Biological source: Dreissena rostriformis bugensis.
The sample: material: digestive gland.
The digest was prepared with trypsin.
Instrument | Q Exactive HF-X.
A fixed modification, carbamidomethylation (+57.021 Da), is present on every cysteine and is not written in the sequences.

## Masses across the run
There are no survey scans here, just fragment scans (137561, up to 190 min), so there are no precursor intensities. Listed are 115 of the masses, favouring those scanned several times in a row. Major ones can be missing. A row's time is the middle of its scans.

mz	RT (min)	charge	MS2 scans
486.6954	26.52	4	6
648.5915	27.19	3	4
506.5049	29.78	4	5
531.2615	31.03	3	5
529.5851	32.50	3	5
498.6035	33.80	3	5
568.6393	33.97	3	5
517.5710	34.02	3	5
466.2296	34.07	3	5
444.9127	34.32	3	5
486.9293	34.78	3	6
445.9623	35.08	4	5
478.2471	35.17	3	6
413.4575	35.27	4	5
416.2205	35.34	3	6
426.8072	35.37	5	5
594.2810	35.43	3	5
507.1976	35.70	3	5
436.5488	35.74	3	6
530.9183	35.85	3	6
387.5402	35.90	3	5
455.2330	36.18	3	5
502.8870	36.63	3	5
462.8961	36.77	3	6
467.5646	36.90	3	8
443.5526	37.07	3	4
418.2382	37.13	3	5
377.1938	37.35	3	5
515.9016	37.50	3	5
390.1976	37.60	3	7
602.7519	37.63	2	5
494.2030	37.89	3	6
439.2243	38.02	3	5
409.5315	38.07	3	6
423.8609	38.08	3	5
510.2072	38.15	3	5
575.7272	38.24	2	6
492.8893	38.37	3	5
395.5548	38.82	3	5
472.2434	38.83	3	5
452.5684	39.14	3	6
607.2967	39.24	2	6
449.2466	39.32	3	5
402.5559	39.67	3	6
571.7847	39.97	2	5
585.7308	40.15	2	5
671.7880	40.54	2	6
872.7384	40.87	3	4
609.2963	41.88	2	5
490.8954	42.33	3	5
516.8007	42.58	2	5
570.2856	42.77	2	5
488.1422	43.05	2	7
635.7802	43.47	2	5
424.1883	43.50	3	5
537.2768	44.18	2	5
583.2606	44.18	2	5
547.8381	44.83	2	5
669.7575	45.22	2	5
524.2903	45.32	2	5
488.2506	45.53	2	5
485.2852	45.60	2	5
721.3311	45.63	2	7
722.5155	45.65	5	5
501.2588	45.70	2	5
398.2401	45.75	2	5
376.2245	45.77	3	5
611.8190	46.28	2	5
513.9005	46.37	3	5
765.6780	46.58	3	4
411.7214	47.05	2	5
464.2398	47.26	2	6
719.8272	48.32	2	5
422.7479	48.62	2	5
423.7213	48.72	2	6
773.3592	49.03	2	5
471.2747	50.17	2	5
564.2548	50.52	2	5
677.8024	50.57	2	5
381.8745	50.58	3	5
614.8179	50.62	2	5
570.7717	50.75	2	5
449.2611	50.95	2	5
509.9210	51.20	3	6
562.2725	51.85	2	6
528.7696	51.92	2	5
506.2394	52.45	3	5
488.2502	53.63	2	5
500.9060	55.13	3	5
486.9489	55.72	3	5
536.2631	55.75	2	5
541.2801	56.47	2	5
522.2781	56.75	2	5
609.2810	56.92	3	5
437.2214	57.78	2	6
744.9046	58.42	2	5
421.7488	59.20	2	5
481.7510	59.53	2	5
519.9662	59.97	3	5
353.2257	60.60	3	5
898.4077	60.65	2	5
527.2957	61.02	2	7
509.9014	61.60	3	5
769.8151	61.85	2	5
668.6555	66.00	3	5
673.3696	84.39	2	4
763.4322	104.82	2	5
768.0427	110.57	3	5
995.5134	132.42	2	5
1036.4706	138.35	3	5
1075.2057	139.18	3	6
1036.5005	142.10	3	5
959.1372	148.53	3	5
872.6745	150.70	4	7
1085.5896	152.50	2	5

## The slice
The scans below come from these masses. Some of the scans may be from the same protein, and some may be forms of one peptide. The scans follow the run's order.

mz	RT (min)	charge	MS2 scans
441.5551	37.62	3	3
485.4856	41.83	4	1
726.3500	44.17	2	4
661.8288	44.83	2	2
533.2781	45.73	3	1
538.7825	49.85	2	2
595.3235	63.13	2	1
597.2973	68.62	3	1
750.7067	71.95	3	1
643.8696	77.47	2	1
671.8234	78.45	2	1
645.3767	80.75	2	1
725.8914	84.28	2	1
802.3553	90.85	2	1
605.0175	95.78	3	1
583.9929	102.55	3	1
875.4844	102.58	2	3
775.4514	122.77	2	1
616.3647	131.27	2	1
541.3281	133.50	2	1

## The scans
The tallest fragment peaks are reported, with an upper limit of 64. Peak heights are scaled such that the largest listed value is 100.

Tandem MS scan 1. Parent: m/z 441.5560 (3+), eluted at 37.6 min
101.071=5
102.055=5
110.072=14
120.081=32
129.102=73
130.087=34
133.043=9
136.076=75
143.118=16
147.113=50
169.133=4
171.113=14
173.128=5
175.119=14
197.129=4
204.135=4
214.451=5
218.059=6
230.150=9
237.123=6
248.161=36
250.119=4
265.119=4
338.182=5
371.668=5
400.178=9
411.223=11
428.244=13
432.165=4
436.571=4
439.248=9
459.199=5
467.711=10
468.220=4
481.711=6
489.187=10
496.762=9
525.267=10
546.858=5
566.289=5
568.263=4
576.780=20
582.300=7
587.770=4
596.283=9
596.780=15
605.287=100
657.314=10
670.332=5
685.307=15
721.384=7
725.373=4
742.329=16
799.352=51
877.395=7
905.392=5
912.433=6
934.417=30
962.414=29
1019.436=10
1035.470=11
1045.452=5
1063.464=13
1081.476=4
Assigned peaks:
ion	m/z
y1-H2O	129.102
y1-NH3	130.087
immonium C(cam)	133.043
immonium Y	136.076
a2	143.118
y1	147.113
internal PV-CO	169.133
b2	171.113
internal PV	197.129
internal GC	218.059
y2-H2O	230.150
internal YT-CO	237.123
y2	248.161
internal YT	265.119
y3	411.223
internal CDR	432.165
y7 2+	439.248
internal GCDR	489.187
y8 2+	496.762
y4	525.267
y9-NH3 2+	568.263
y9 2+	576.780
y10-H2O 2+	596.283
y10-NH3 2+	596.780
y10 2+	605.287
y6	721.384
b8	912.433
Candidate: LGCDRPVNYTK
Probability: 99%
Next best: none found

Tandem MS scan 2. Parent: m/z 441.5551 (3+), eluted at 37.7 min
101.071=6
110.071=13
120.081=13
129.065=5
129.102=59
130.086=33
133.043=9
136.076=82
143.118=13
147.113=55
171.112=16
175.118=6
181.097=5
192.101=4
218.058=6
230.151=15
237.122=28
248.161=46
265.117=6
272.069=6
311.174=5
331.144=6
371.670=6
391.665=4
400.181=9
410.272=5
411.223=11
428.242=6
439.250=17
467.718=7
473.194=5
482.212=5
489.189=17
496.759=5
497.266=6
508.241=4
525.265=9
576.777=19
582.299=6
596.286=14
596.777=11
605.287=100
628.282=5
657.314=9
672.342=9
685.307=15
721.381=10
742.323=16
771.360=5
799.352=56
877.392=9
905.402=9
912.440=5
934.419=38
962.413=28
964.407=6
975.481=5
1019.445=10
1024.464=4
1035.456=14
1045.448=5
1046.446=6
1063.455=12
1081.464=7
Same precursor as scan 1 and at about the same time. Recurring here: scan 1's y2, y3, y4, y6, y7 2+, y8 2+, y9 2+ and y10 2+.
Assigned peaks:
ion	m/z
y1-H2O	129.102
y1-NH3	130.086
immonium C(cam)	133.043
immonium Y	136.076
a2	143.118
y1	147.113
b2	171.112
internal GC	218.058
y2-H2O	230.151
internal YT-CO	237.122
y2	248.161
internal YT	265.117
b3	331.144
y3	411.223
y7 2+	439.250
internal GCDR	489.189
y8 2+	496.759
y4-NH3	508.241
y4	525.265
y9 2+	576.777
y10-H2O 2+	596.286
y10-NH3 2+	596.777
y10 2+	605.287
y6	721.381
b8	912.440
y8-NH3	975.481
Candidate: LGCDRPVNYTK
Probability: 99%
Next best: none found

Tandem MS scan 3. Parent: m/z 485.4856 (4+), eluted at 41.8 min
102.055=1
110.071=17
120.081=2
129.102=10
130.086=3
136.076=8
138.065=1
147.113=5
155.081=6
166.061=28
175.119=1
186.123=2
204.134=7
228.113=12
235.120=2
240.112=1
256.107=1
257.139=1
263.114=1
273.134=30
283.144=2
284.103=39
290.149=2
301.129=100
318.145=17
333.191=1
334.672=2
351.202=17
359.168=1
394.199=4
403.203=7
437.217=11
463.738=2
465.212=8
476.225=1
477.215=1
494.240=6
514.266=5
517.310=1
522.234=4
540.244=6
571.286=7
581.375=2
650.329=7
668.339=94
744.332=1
Assigned peaks: no assignments
Candidate: no peptide assigned

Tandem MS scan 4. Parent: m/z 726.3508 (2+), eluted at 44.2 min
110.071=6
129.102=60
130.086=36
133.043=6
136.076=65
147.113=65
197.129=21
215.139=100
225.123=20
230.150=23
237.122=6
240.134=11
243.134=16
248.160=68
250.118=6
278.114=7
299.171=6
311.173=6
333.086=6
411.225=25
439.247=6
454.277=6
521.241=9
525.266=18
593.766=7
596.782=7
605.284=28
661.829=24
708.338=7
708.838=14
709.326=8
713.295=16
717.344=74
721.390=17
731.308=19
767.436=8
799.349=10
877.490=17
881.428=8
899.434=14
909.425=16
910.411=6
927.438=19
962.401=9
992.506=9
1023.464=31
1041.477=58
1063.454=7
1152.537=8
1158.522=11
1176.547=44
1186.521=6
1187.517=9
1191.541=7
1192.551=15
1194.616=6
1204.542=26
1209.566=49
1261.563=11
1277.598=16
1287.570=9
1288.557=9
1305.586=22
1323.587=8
Assigned peaks: no assignments
Candidate: unidentified

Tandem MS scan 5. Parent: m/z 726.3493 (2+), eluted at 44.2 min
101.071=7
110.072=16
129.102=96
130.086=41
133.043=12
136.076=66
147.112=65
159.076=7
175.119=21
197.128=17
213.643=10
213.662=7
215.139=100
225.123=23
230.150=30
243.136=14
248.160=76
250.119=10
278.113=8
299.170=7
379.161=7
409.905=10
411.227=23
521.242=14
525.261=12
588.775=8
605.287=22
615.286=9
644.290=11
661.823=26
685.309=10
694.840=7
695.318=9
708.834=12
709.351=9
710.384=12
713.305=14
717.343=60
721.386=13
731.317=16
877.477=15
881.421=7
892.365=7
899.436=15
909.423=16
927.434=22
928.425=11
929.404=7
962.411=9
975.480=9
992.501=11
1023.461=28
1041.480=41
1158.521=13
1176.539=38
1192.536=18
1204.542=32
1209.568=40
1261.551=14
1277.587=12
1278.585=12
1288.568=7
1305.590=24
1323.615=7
Assigned peaks: no assignments
Candidate: none found

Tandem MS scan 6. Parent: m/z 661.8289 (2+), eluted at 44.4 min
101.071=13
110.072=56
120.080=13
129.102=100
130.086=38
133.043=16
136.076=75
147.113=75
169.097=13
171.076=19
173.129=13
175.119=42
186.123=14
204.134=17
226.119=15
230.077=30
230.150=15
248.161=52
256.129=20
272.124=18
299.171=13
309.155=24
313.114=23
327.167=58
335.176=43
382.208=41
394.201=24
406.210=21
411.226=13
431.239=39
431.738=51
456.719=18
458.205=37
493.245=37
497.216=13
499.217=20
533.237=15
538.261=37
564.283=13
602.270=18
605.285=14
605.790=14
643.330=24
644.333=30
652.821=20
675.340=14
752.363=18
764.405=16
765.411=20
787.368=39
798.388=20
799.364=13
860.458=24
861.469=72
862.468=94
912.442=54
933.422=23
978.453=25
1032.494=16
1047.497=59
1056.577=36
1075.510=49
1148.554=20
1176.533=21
Same neutral mass as scan 2, in a different charge state, but 7 min later. Shared peaks include that scan's b8, y1, y2, y3 and y10 2+.
Assigned peaks:
ion	m/z
y1-H2O	129.102
y1-NH3	130.086
immonium C(cam)	133.043
immonium Y	136.076
y1	147.113
y2-H2O	230.150
y2	248.161
y3-NH3	394.201
y3	411.226
b8 2+	456.719
b9 2+	538.261
b5	602.270
y10 2+	605.285
y10 2+ 13C	605.790
prec-H2O 2+	652.821
b7	798.388
y7-NH3	860.458
b8	912.442
a9	1047.497
b9	1075.510
a10	1148.554
b10	1176.533
Candidate: LGCDRPVNYTK
Probability: 99%
Next best: none found

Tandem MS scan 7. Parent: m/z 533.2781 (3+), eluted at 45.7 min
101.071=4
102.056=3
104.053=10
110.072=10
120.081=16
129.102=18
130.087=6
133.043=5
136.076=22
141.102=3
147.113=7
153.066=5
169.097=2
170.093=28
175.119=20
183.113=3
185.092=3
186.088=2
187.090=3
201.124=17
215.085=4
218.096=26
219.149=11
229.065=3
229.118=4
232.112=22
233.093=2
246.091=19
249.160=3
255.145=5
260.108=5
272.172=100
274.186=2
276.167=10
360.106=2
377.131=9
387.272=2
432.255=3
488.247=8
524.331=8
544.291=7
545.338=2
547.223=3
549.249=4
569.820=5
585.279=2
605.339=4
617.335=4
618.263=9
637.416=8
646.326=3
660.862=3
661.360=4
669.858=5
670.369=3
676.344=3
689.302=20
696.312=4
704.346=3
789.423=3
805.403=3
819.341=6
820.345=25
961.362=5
Assigned peaks:
ion	m/z
immonium E	102.056
immonium H	110.072
a1	133.043
y1	175.119
a2	232.112
b2	260.108
y2	274.186
y3	387.272
y4	524.331
y10 2+	569.820
y11 2+	605.339
y5	637.416
y12 2+	669.858
Candidate: CVEAGSDNKLHLVR
Probability: 90%
Next best: none found
Probable co-eluting peptide: NMMAACDPR (2+, m/z 533.22): b2 246.091, y2 272.172, b3 377.131, y5 618.263, y6 689.302, y7 820.345

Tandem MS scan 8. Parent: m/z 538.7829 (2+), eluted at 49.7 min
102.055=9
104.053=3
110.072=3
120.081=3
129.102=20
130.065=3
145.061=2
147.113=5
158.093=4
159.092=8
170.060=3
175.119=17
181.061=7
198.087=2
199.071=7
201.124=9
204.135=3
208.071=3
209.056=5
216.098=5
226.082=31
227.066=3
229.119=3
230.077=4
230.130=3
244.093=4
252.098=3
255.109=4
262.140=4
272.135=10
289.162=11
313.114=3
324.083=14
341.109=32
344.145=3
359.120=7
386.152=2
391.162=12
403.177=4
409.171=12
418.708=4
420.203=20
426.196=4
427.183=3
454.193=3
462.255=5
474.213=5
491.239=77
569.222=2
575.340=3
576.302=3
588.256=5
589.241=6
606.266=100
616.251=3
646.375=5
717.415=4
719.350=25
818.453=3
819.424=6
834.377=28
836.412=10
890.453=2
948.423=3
Assigned peaks:
ion	m/z
y1-H2O	129.102
b2	145.061
y1	147.113
y2	262.140
y4	462.255
y5	575.340
y6	646.375
y7	717.415
y8	818.453
Candidate: SGNTAAISLDK
Probability: 90%
Next best: none found

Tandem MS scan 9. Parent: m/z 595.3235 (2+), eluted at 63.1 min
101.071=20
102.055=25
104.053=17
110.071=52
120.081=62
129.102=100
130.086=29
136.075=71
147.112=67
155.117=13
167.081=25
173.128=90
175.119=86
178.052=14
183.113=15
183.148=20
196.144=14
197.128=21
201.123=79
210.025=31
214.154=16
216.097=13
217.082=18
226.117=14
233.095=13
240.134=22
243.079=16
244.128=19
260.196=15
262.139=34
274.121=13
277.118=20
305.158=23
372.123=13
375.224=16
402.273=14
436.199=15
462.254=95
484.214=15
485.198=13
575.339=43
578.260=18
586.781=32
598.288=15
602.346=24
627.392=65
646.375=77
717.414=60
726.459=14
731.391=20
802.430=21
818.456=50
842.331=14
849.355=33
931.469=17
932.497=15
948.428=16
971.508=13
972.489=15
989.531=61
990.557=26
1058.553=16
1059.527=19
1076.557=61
Against scan 8, this peptide measures about 113.08 Da heavier. The peaks in common include that scan's y1, y2, y4, y5, y6, y7 and y8.
Assigned peaks:
ion	m/z
y1-H2O	129.102
y1-NH3	130.086
y1	147.112
a2	173.128
b2-H2O	183.113
b2	201.123
internal NT	216.097
b3-H2O	240.134
y2-H2O	244.128
y2	262.139
y3	375.224
y4	462.254
y5	575.339
b7-NH3	598.288
y6	646.375
y7	717.414
y8	818.456
y9	932.497
y10-H2O	971.508
y10-NH3	972.489
y10	989.531
y11-H2O	1058.553
y11-NH3	1059.527
y11	1076.557
Candidate: LSGNTAAISLDK
Probability: 99%
Next best: none found

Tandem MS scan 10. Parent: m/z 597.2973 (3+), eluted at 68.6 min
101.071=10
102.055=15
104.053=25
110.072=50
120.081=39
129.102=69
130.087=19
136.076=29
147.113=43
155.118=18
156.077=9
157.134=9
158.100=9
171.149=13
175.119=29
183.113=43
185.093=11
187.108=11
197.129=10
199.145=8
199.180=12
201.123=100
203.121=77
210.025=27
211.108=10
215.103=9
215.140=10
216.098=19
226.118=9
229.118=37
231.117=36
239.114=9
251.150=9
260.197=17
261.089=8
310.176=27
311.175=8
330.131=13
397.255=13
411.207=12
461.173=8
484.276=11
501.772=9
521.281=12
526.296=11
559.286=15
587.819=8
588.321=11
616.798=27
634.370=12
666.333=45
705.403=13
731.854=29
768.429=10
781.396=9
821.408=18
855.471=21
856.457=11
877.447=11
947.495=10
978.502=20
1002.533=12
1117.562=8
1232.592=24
Assigned peaks:
ion	m/z
a1	102.055
immonium M	104.053
immonium H	110.072
immonium F	120.081
y1-H2O	129.102
y1-NH3	130.087
y1	147.113
internal VV-CO	171.149
internal VD-CO	187.108
internal VV	199.145
a2	201.123
internal VM-CO	203.121
b2-H2O	211.108
internal VD	215.103
b2	229.118
internal VM	231.117
internal HL	251.150
y2	260.197
b3-H2O	310.176
internal VDD	330.131
y3	397.255
internal MVDD	461.173
y8 2+	501.772
y4	526.296
y9 2+	559.286
y10 2+	616.798
y11 2+	666.333
y12 2+	731.854
y6	768.429
y7	855.471
y8	1002.533
y9	1117.562
y10	1232.592
Candidate: EVVMVDDFSNKEHLK
Probability: 99%
Next best: none found

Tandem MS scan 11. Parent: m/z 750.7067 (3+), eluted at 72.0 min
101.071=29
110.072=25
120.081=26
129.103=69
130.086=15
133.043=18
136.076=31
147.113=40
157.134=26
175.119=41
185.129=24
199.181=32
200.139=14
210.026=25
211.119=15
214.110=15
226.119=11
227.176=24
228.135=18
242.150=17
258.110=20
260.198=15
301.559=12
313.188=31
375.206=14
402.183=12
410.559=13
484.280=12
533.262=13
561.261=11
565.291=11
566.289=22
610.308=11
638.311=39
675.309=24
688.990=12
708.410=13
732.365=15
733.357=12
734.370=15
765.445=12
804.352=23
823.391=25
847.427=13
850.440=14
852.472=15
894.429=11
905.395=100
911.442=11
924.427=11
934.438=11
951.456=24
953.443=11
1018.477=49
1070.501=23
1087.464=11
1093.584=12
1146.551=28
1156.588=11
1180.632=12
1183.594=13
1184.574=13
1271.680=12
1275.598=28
Assigned peaks:
ion	m/z
immonium Q	101.071
immonium H	110.072
immonium F	120.081
y1-H2O	129.103
y1-NH3	130.086
immonium C(cam)	133.043
y1	147.113
a2	157.134
b2	185.129
b3	242.150
y2	260.198
internal VQF	375.206
b4	402.183
b6	638.311
y15-NH3 2+	847.427
y9	1093.584
y10	1180.632
Candidate: LAGCHVIGTCSSDEKVQFLK via the M+1 peak
Probability: 90%
Next best: none found

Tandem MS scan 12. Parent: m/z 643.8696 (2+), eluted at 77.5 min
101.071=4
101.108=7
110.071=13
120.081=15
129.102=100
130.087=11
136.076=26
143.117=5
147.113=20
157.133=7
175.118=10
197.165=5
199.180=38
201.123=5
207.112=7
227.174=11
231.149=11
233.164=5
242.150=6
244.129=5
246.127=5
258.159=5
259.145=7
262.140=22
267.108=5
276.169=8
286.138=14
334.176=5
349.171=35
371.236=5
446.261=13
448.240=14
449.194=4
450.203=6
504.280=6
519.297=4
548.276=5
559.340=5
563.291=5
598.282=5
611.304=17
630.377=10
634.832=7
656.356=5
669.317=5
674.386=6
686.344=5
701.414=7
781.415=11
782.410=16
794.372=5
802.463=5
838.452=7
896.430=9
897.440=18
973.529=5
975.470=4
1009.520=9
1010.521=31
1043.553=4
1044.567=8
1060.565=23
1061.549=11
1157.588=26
Assigned peaks:
ion	m/z
immonium K	101.108
y1-H2O	129.102
y1-NH3	130.087
y1	147.113
a2	199.180
b2	227.174
y2-H2O	244.129
y2	262.140
b4	371.236
y4	446.261
y5	559.340
y6	630.377
y7	701.414
y8	802.463
y10	973.529
y11-NH3	1043.553
y11	1060.565
Candidate: ILSGNTAAIALDK
Probability: 99%
Next best: none found

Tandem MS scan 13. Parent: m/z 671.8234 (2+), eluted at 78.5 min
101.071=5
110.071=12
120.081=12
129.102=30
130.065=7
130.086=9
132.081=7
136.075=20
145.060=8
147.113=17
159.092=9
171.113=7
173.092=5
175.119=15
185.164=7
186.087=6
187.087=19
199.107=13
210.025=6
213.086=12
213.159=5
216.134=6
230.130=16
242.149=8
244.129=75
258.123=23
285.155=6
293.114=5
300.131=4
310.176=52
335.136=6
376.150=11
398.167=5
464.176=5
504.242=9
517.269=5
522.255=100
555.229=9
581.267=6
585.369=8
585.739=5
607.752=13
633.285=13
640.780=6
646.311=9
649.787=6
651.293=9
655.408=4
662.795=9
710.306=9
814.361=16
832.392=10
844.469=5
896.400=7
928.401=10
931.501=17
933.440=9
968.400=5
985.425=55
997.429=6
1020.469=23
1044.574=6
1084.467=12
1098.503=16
Assigned peaks:
ion	m/z
y1-H2O	129.102
y1-NH3	130.086
immonium Y	136.075
b2	145.060
y1	147.113
internal LG	171.113
internal VL-CO	185.164
internal PD	213.086
internal VL	213.159
a3	216.134
b3	244.129
internal LGN	285.155
internal YE	293.114
y2	310.176
internal GNY	335.136
internal PDY	376.150
internal GNYE	464.176
y4-H2O	504.242
y4	522.255
y5-H2O	633.285
y5	651.293
y6	814.361
y7	928.401
y8-NH3	968.400
y8	985.425
y9	1098.503
Candidate: SGVLGNYEPDYK via the M+1 peak
Probability: 99%
Next best: none found

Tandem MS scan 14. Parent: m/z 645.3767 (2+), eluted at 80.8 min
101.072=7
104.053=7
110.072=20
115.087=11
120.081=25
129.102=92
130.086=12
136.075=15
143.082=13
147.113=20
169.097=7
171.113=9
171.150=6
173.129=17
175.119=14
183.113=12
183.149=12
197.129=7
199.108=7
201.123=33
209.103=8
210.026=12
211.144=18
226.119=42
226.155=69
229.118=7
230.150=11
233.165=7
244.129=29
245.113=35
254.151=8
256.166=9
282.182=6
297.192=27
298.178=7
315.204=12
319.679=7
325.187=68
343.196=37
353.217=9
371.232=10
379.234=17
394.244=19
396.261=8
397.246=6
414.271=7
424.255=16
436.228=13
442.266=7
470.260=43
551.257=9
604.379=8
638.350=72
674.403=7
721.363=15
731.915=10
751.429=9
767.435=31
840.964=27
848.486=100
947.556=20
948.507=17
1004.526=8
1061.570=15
Assigned peaks:
ion	m/z
a2	115.087
b2	143.082
internal PA	169.097
internal TV-CO	173.129
internal TV-H2O	183.113
internal PL-CO	183.149
internal VP	197.129
internal TV	201.123
internal PL	211.144
b3-H2O	226.119
internal PK	226.155
b3	244.129
y2	245.113
internal LPA	282.182
internal APK	297.192
a4	315.204
y6 2+	319.679
b4-H2O	325.187
b4	343.196
internal ATVV	371.232
internal PLPA	379.234
internal PAPK	394.244
internal TVVP	397.246
a5	414.271
b5-H2O	424.255
b5	442.266
y4	470.260
internal PLPAPK	604.379
y6	638.350
y7	751.429
y8	848.486
y9	947.556
Candidate: AATVVPLPAPKPE
Probability: 99%
Next best: none found

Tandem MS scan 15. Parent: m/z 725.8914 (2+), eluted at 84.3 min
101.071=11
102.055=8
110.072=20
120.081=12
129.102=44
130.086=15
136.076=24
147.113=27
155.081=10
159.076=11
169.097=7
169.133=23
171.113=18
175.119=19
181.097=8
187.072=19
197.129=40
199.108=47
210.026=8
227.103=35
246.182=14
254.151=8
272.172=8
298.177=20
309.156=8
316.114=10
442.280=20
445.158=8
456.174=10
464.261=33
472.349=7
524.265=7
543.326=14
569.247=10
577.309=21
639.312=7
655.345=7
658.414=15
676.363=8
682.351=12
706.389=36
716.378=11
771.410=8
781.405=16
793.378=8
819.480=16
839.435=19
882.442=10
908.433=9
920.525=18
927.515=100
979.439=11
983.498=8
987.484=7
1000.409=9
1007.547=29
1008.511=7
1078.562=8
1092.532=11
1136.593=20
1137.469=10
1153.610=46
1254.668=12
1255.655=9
Assigned peaks:
ion	m/z
immonium E	102.055
y1-H2O	129.102
y1-NH3	130.086
y1	147.113
internal PG	155.081
internal GE-CO	159.076
a2	169.133
internal PT-CO	171.113
internal PT-H2O	181.097
internal GE	187.072
b2	197.129
internal PT	199.108
internal PE	227.103
y2	246.182
b3	298.177
internal PGDGE	456.174
y9 2+	464.261
y4	472.349
y11 2+	577.309
y6	658.414
y13 2+	676.363
b8	793.378
y9	927.515
b10	979.439
b11	1092.532
y11-NH3	1136.593
y11	1153.610
y12	1254.668
Candidate: VPTPEPGDGELLVK
Probability: 99%
Next best: none found

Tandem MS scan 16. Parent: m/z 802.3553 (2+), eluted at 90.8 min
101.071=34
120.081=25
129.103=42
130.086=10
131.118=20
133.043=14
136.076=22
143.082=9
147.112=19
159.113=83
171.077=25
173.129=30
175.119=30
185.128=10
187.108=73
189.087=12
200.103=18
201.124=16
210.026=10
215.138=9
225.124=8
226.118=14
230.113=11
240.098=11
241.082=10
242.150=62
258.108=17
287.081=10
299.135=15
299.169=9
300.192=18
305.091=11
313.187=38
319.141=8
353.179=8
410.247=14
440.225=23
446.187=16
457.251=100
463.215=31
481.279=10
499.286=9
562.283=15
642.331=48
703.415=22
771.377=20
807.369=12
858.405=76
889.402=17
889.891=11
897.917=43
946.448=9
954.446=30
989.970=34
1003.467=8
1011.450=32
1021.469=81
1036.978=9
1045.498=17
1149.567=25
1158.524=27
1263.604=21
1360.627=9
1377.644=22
Assigned peaks:
ion	m/z
immonium Q	101.071
immonium F	120.081
y1-H2O	129.103
y1-NH3	130.086
y1	147.112
b2-H2O	171.077
b2	189.087
b3-H2O	299.135
b4	446.187
y4	463.215
y5	562.283
y7	807.369
y9	1011.450
y10	1158.524
Candidate: STQEFGFNMVNSDK
Probability: 99%
Next best: none found
Probable co-eluting peptide: SVLQALGSCLNNKYSEGQPGQR (3+, m/z 802.73): y1 175.119, b2 187.108, b3 300.192, y4 457.251, b5 499.286, y6 642.331, y7 771.377, y8 858.405, y9 1021.469, y10 1149.567, y11 1263.604, y12 1377.644

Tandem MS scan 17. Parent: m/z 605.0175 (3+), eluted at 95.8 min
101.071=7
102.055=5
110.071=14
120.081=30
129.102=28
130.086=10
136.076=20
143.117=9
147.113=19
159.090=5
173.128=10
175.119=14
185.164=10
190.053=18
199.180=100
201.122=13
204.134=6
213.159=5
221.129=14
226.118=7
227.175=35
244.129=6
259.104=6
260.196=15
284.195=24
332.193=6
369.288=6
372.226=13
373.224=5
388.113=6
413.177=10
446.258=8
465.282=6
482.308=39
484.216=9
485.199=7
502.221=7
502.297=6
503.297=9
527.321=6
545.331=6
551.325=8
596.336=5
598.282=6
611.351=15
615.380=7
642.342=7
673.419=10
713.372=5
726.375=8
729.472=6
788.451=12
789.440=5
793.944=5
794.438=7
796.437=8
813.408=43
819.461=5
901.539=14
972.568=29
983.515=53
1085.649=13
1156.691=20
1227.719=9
Against scan 12, the neutral mass is about 526.31 Da heavier. The peaks in common include scan 12's b2 and y1. Moved by the same mass: scan 12's y2 to 788.451 (y7 here), y4 to 972.568 (y9 here), y5 to 1085.649 (y10 here), y6 to 1156.691 (y11 here), y7 to 1227.719 (y12 here).
Assigned peaks:
ion	m/z
immonium E	102.055
y1-H2O	129.102
y1-NH3	130.086
y1	147.113
a2	199.180
internal TAA-H2O	226.118
b2	227.175
internal TAA	244.129
internal SGN	259.104
y2	260.196
y4	446.258
y5-H2O	527.321
y5	545.331
y6	673.419
y7	788.451
y16 2+	793.944
y8	901.539
y9	972.568
y10	1085.649
y11	1156.691
y12	1227.719
Candidate: ILSGNTAAIALDKVGEIK
Probability: 99%
Next best: none found

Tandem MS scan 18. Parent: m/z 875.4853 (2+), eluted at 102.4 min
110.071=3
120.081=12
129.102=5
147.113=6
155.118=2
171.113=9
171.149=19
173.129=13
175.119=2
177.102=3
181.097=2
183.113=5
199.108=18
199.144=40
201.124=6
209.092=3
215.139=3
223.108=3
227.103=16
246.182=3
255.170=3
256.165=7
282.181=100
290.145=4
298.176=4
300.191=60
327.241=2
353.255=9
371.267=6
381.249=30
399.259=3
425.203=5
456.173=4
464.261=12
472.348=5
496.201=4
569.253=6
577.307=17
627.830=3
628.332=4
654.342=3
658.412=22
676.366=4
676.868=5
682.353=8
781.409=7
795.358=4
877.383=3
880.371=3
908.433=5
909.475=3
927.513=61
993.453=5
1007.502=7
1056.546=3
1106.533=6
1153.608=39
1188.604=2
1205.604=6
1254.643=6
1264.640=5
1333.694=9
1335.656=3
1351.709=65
Relative to scan 15, this peptide measures about 299.19 Da heavier. The peaks in common include that scan's y2, y4, y6, y9, y9 2+, y11, y11 2+ and y12.
Assigned peaks:
ion	m/z
y1-H2O	129.102
y1	147.113
internal PT-CO	171.113
a2	171.149
internal VT-CO	173.129
internal PT-H2O	181.097
internal VT-H2O	183.113
internal PT	199.108
b2	199.144
internal VT	201.124
internal PE-H2O	209.092
internal PE	227.103
y2	246.182
b3-H2O	282.181
internal TVP	298.176
b3	300.191
a4	371.267
b4-H2O	381.249
b4	399.259
internal PTPE	425.203
internal PGDGE	456.173
y9 2+	464.261
y4	472.348
internal PEPGD	496.201
internal PGDGEL	569.253
y11 2+	577.307
y12 2+	627.830
y12 2+ 13C	628.332
y6	658.412
y9	927.513
y10	1056.546
y11	1153.608
y12	1254.643
y13-H2O	1333.694
y13	1351.709
Candidate: VVTVPTPEPGDGELLVK
Probability: 99%
Next best: none found

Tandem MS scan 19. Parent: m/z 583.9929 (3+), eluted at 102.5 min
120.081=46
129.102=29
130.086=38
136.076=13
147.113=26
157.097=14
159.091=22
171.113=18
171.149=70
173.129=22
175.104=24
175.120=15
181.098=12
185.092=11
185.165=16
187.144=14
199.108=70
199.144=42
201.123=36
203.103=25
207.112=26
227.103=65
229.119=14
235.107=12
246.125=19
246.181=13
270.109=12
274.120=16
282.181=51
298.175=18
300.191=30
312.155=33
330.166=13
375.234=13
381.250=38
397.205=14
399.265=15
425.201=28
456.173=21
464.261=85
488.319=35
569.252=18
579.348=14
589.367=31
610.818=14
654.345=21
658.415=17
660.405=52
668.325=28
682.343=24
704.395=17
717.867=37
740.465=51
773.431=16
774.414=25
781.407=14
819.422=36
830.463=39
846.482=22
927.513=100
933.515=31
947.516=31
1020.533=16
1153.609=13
The same neutral mass as scan 18, at another charge and at about the same time. Recurring here: that scan's b2, b3, y1, y2, y6, y9, y9 2+ and y11.
Assigned peaks:
ion	m/z
y1-H2O	129.102
y1-NH3	130.086
y1	147.113
a2	171.149
b2	199.144
y2	246.181
internal PGD	270.109
b3-H2O	282.181
internal TVP	298.175
b3	300.191
b4-H2O	381.250
internal PTPE	425.201
internal PGDGE	456.173
y9 2+	464.261
internal PGDGEL	569.252
b6-H2O	579.348
y6	658.415
y8	830.463
y9	927.513
y11	1153.609
Candidate: VVTVPTPEPGDGELLVK
Probability: 99%
Next best: none found

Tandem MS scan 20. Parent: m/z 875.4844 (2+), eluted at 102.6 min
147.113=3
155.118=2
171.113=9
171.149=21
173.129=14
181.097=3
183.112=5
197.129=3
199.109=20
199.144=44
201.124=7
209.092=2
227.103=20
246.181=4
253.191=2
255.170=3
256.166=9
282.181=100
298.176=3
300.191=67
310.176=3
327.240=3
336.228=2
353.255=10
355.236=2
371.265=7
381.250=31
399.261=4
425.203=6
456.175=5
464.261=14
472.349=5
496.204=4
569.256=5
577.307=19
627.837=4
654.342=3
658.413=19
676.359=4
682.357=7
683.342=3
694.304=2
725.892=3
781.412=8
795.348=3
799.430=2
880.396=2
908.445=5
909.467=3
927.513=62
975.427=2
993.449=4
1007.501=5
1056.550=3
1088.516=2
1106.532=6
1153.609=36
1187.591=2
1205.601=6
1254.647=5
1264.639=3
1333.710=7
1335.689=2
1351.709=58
Same precursor as scan 18 and at about the same time. The peaks in common include that scan's y9, y9 2+, y10, y11, y11 2+, y12, y12 2+ and y13.
Assigned peaks:
ion	m/z
y1	147.113
internal PT-CO	171.113
a2	171.149
internal VT-CO	173.129
internal PT-H2O	181.097
internal VT-H2O	183.112
internal VP	197.129
internal PT	199.109
b2	199.144
internal VT	201.124
internal PE-H2O	209.092
internal PE	227.103
y2	246.181
b3-H2O	282.181
internal TVP	298.176
b3	300.191
a4	371.265
b4-H2O	381.250
b4	399.261
internal PTPE	425.203
internal PGDGE	456.175
y9 2+	464.261
y4	472.349
internal PEPGD	496.204
internal PGDGEL	569.256
y11 2+	577.307
y12 2+	627.837
y6	658.413
y13 2+	676.359
y14 2+	725.892
y9	927.513
y10	1056.550
y11	1153.609
y12	1254.647
y13-H2O	1333.710
y13	1351.709
Candidate: VVTVPTPEPGDGELLVK
Probability: 99%
Next best: none found

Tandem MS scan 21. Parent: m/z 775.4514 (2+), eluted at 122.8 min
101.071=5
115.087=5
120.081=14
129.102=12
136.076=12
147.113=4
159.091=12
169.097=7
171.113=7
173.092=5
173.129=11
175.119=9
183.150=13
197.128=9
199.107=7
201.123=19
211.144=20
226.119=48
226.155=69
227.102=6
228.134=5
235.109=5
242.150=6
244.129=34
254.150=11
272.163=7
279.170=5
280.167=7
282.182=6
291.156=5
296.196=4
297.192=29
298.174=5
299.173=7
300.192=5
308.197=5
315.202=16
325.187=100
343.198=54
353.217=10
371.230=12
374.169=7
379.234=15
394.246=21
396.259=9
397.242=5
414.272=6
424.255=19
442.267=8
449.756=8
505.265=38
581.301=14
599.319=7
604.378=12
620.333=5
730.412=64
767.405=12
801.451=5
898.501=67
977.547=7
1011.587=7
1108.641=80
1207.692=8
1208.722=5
Against scan 14, the neutral mass is about 260.15 Da heavier. Shared peaks include scan 14's b3, b4 and b5. Shifted by that mass, divided by the ion's charge: that scan's y2 to 505.265 (y4 here), y4 to 730.412 (y6 here), y6 to 898.501 (y8 here), y6 2+ to 449.756 (y8 2+ here), y7 to 1011.587 (y9 here).
Assigned peaks:
ion	m/z
a2	115.087
immonium F	120.081
internal PA	169.097
internal AT	173.092
internal TV-CO	173.129
internal PL-CO	183.150
internal VP	197.128
internal PE-CO	199.107
internal TV	201.123
internal PL	211.144
b3-H2O	226.119
internal PK	226.155
internal PE	227.102
b3	244.129
internal ATV-H2O	254.150
internal ATV	272.163
y2	279.170
internal LPA	282.182
internal VVP	296.196
internal APK	297.192
internal TVV	300.192
internal PLP	308.197
a4	315.202
b4-H2O	325.187
b4	343.198
internal ATVV	371.230
internal PEF	374.169
internal PLPA	379.234
internal PAPK	394.246
internal TVVP	397.242
a5	414.272
b5-H2O	424.255
b5	442.267
y8 2+	449.756
y4	505.265
internal PKPEF	599.319
internal PLPAPK	604.378
y6	730.412
y7	801.451
y8	898.501
y9	1011.587
y10	1108.641
Candidate: AATVVPLPAPKPEFL
Probability: 99%
Next best: none found

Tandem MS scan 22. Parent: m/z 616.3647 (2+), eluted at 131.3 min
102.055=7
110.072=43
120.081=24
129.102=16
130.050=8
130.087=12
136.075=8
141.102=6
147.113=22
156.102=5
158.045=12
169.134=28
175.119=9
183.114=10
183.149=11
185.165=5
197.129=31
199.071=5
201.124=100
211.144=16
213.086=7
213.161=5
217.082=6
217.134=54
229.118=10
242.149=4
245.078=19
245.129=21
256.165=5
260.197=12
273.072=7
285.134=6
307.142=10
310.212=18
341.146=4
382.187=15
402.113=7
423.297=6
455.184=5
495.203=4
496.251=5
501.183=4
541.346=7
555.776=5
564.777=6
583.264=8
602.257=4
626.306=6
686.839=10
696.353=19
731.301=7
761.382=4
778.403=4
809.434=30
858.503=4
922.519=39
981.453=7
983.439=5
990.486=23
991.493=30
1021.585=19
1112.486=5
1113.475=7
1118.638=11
Assigned peaks:
ion	m/z
immonium Y	136.075
y1	175.119
a2	183.149
b2	211.144
b3	310.212
b4	423.297
y4	583.264
y5	696.353
y6	809.434
y7	922.519
y8	1021.585
y9	1118.638
Candidate: IPVILLNYMR
Probability: 99%
Next best: none found

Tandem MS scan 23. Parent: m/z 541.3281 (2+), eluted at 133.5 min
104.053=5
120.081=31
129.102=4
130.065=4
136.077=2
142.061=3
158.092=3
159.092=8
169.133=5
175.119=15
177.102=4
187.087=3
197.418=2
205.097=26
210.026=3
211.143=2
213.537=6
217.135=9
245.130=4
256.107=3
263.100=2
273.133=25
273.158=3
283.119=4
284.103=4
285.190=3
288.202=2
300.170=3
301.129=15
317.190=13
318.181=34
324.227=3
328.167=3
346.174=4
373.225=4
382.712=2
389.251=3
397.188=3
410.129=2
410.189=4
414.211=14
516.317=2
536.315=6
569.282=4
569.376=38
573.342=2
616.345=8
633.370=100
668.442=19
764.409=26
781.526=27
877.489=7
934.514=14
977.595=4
Assigned peaks:
ion	m/z
y1-NH3	158.092
immonium W	159.092
y1	175.119
a2	273.133
b2-H2O	283.119
b2-NH3	284.103
y5 2+	285.190
b2	301.129
internal PLL	324.227
b3-NH3	397.188
b3	414.211
y5	569.376
y6	668.442
y7	781.526
Candidate: NWLVPLLAR
Probability: 95%
Next best: none found

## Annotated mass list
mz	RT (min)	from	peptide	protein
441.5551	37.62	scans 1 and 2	LGCDRPVNYTK	a variant or close relative of 15-oxoprostaglandin 13-reductase (A0A9D4HP17)
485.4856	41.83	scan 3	unlabelled	-
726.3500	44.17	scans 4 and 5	unlabelled	-
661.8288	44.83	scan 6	LGCDRPVNYTK	a variant or close relative of 15-oxoprostaglandin 13-reductase (A0A9D4HP17)
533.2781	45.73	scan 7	CVEAGSDNKLHLVR	Polypeptide N-acetylgalactosaminyltransferase (A0A9D3Z503)
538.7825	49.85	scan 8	SGNTAAISLDK	15-oxoprostaglandin 13-reductase (A0A9D4HP17)
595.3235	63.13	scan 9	LSGNTAAISLDK	15-oxoprostaglandin 13-reductase (A0A9D4HP17)
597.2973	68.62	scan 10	EVVMVDDFSNKEHLK	Polypeptide N-acetylgalactosaminyltransferase (A0A9D3Z503)
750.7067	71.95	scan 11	LAGCHVIGTCSSDEKVQFLK via the M+1 peak	15-oxoprostaglandin 13-reductase (A0A9D4HP17)
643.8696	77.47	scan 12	ILSGNTAAIALDK	a variant or close relative of 15-oxoprostaglandin 13-reductase (A0A9D4HP17)
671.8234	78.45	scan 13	SGVLGNYEPDYK via the M+1 peak	Polypeptide N-acetylgalactosaminyltransferase (A0A9D3Z503)
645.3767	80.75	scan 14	AATVVPLPAPKPE	15-oxoprostaglandin 13-reductase (A0A9D4HP17)
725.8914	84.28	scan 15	VPTPEPGDGELLVK	15-oxoprostaglandin 13-reductase (A0A9D4HP17)
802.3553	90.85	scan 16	STQEFGFNMVNSDK	Polypeptide N-acetylgalactosaminyltransferase (A0A9D3Z503)
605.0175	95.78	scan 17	ILSGNTAAIALDKVGEIK	a variant or close relative of 15-oxoprostaglandin 13-reductase (A0A9D4HP17)
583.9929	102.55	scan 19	VVTVPTPEPGDGELLVK	15-oxoprostaglandin 13-reductase (A0A9D4HP17)
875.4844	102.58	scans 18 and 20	VVTVPTPEPGDGELLVK	15-oxoprostaglandin 13-reductase (A0A9D4HP17)
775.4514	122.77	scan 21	AATVVPLPAPKPEFL	15-oxoprostaglandin 13-reductase (A0A9D4HP17)
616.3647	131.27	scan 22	IPVILLNYMR	Polypeptide N-acetylgalactosaminyltransferase (A0A9D3Z503)
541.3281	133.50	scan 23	NWLVPLLAR	Polypeptide N-acetylgalactosaminyltransferase (A0A9D3Z503)

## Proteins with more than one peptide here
- Scans 1, 2, 6, 8, 9, 11, 12, 14, 15, 17, 18, 19, 20 and 21: 10 peptides of 15-oxoprostaglandin 13-reductase (DPMN_053665, A0A9D4HP17, Dreissena polymorpha) or of its close relatives.
- Scans 7, 10, 13, 16, 22 and 23: 6 peptides of Polypeptide N-acetylgalactosaminyltransferase (DPMN_071676, A0A9D3Z503, Dreissena polymorpha). These scans cover residues 67-78, 103-116, 177-191, 248-256, 395-404 and 563-576 of its 596 residues.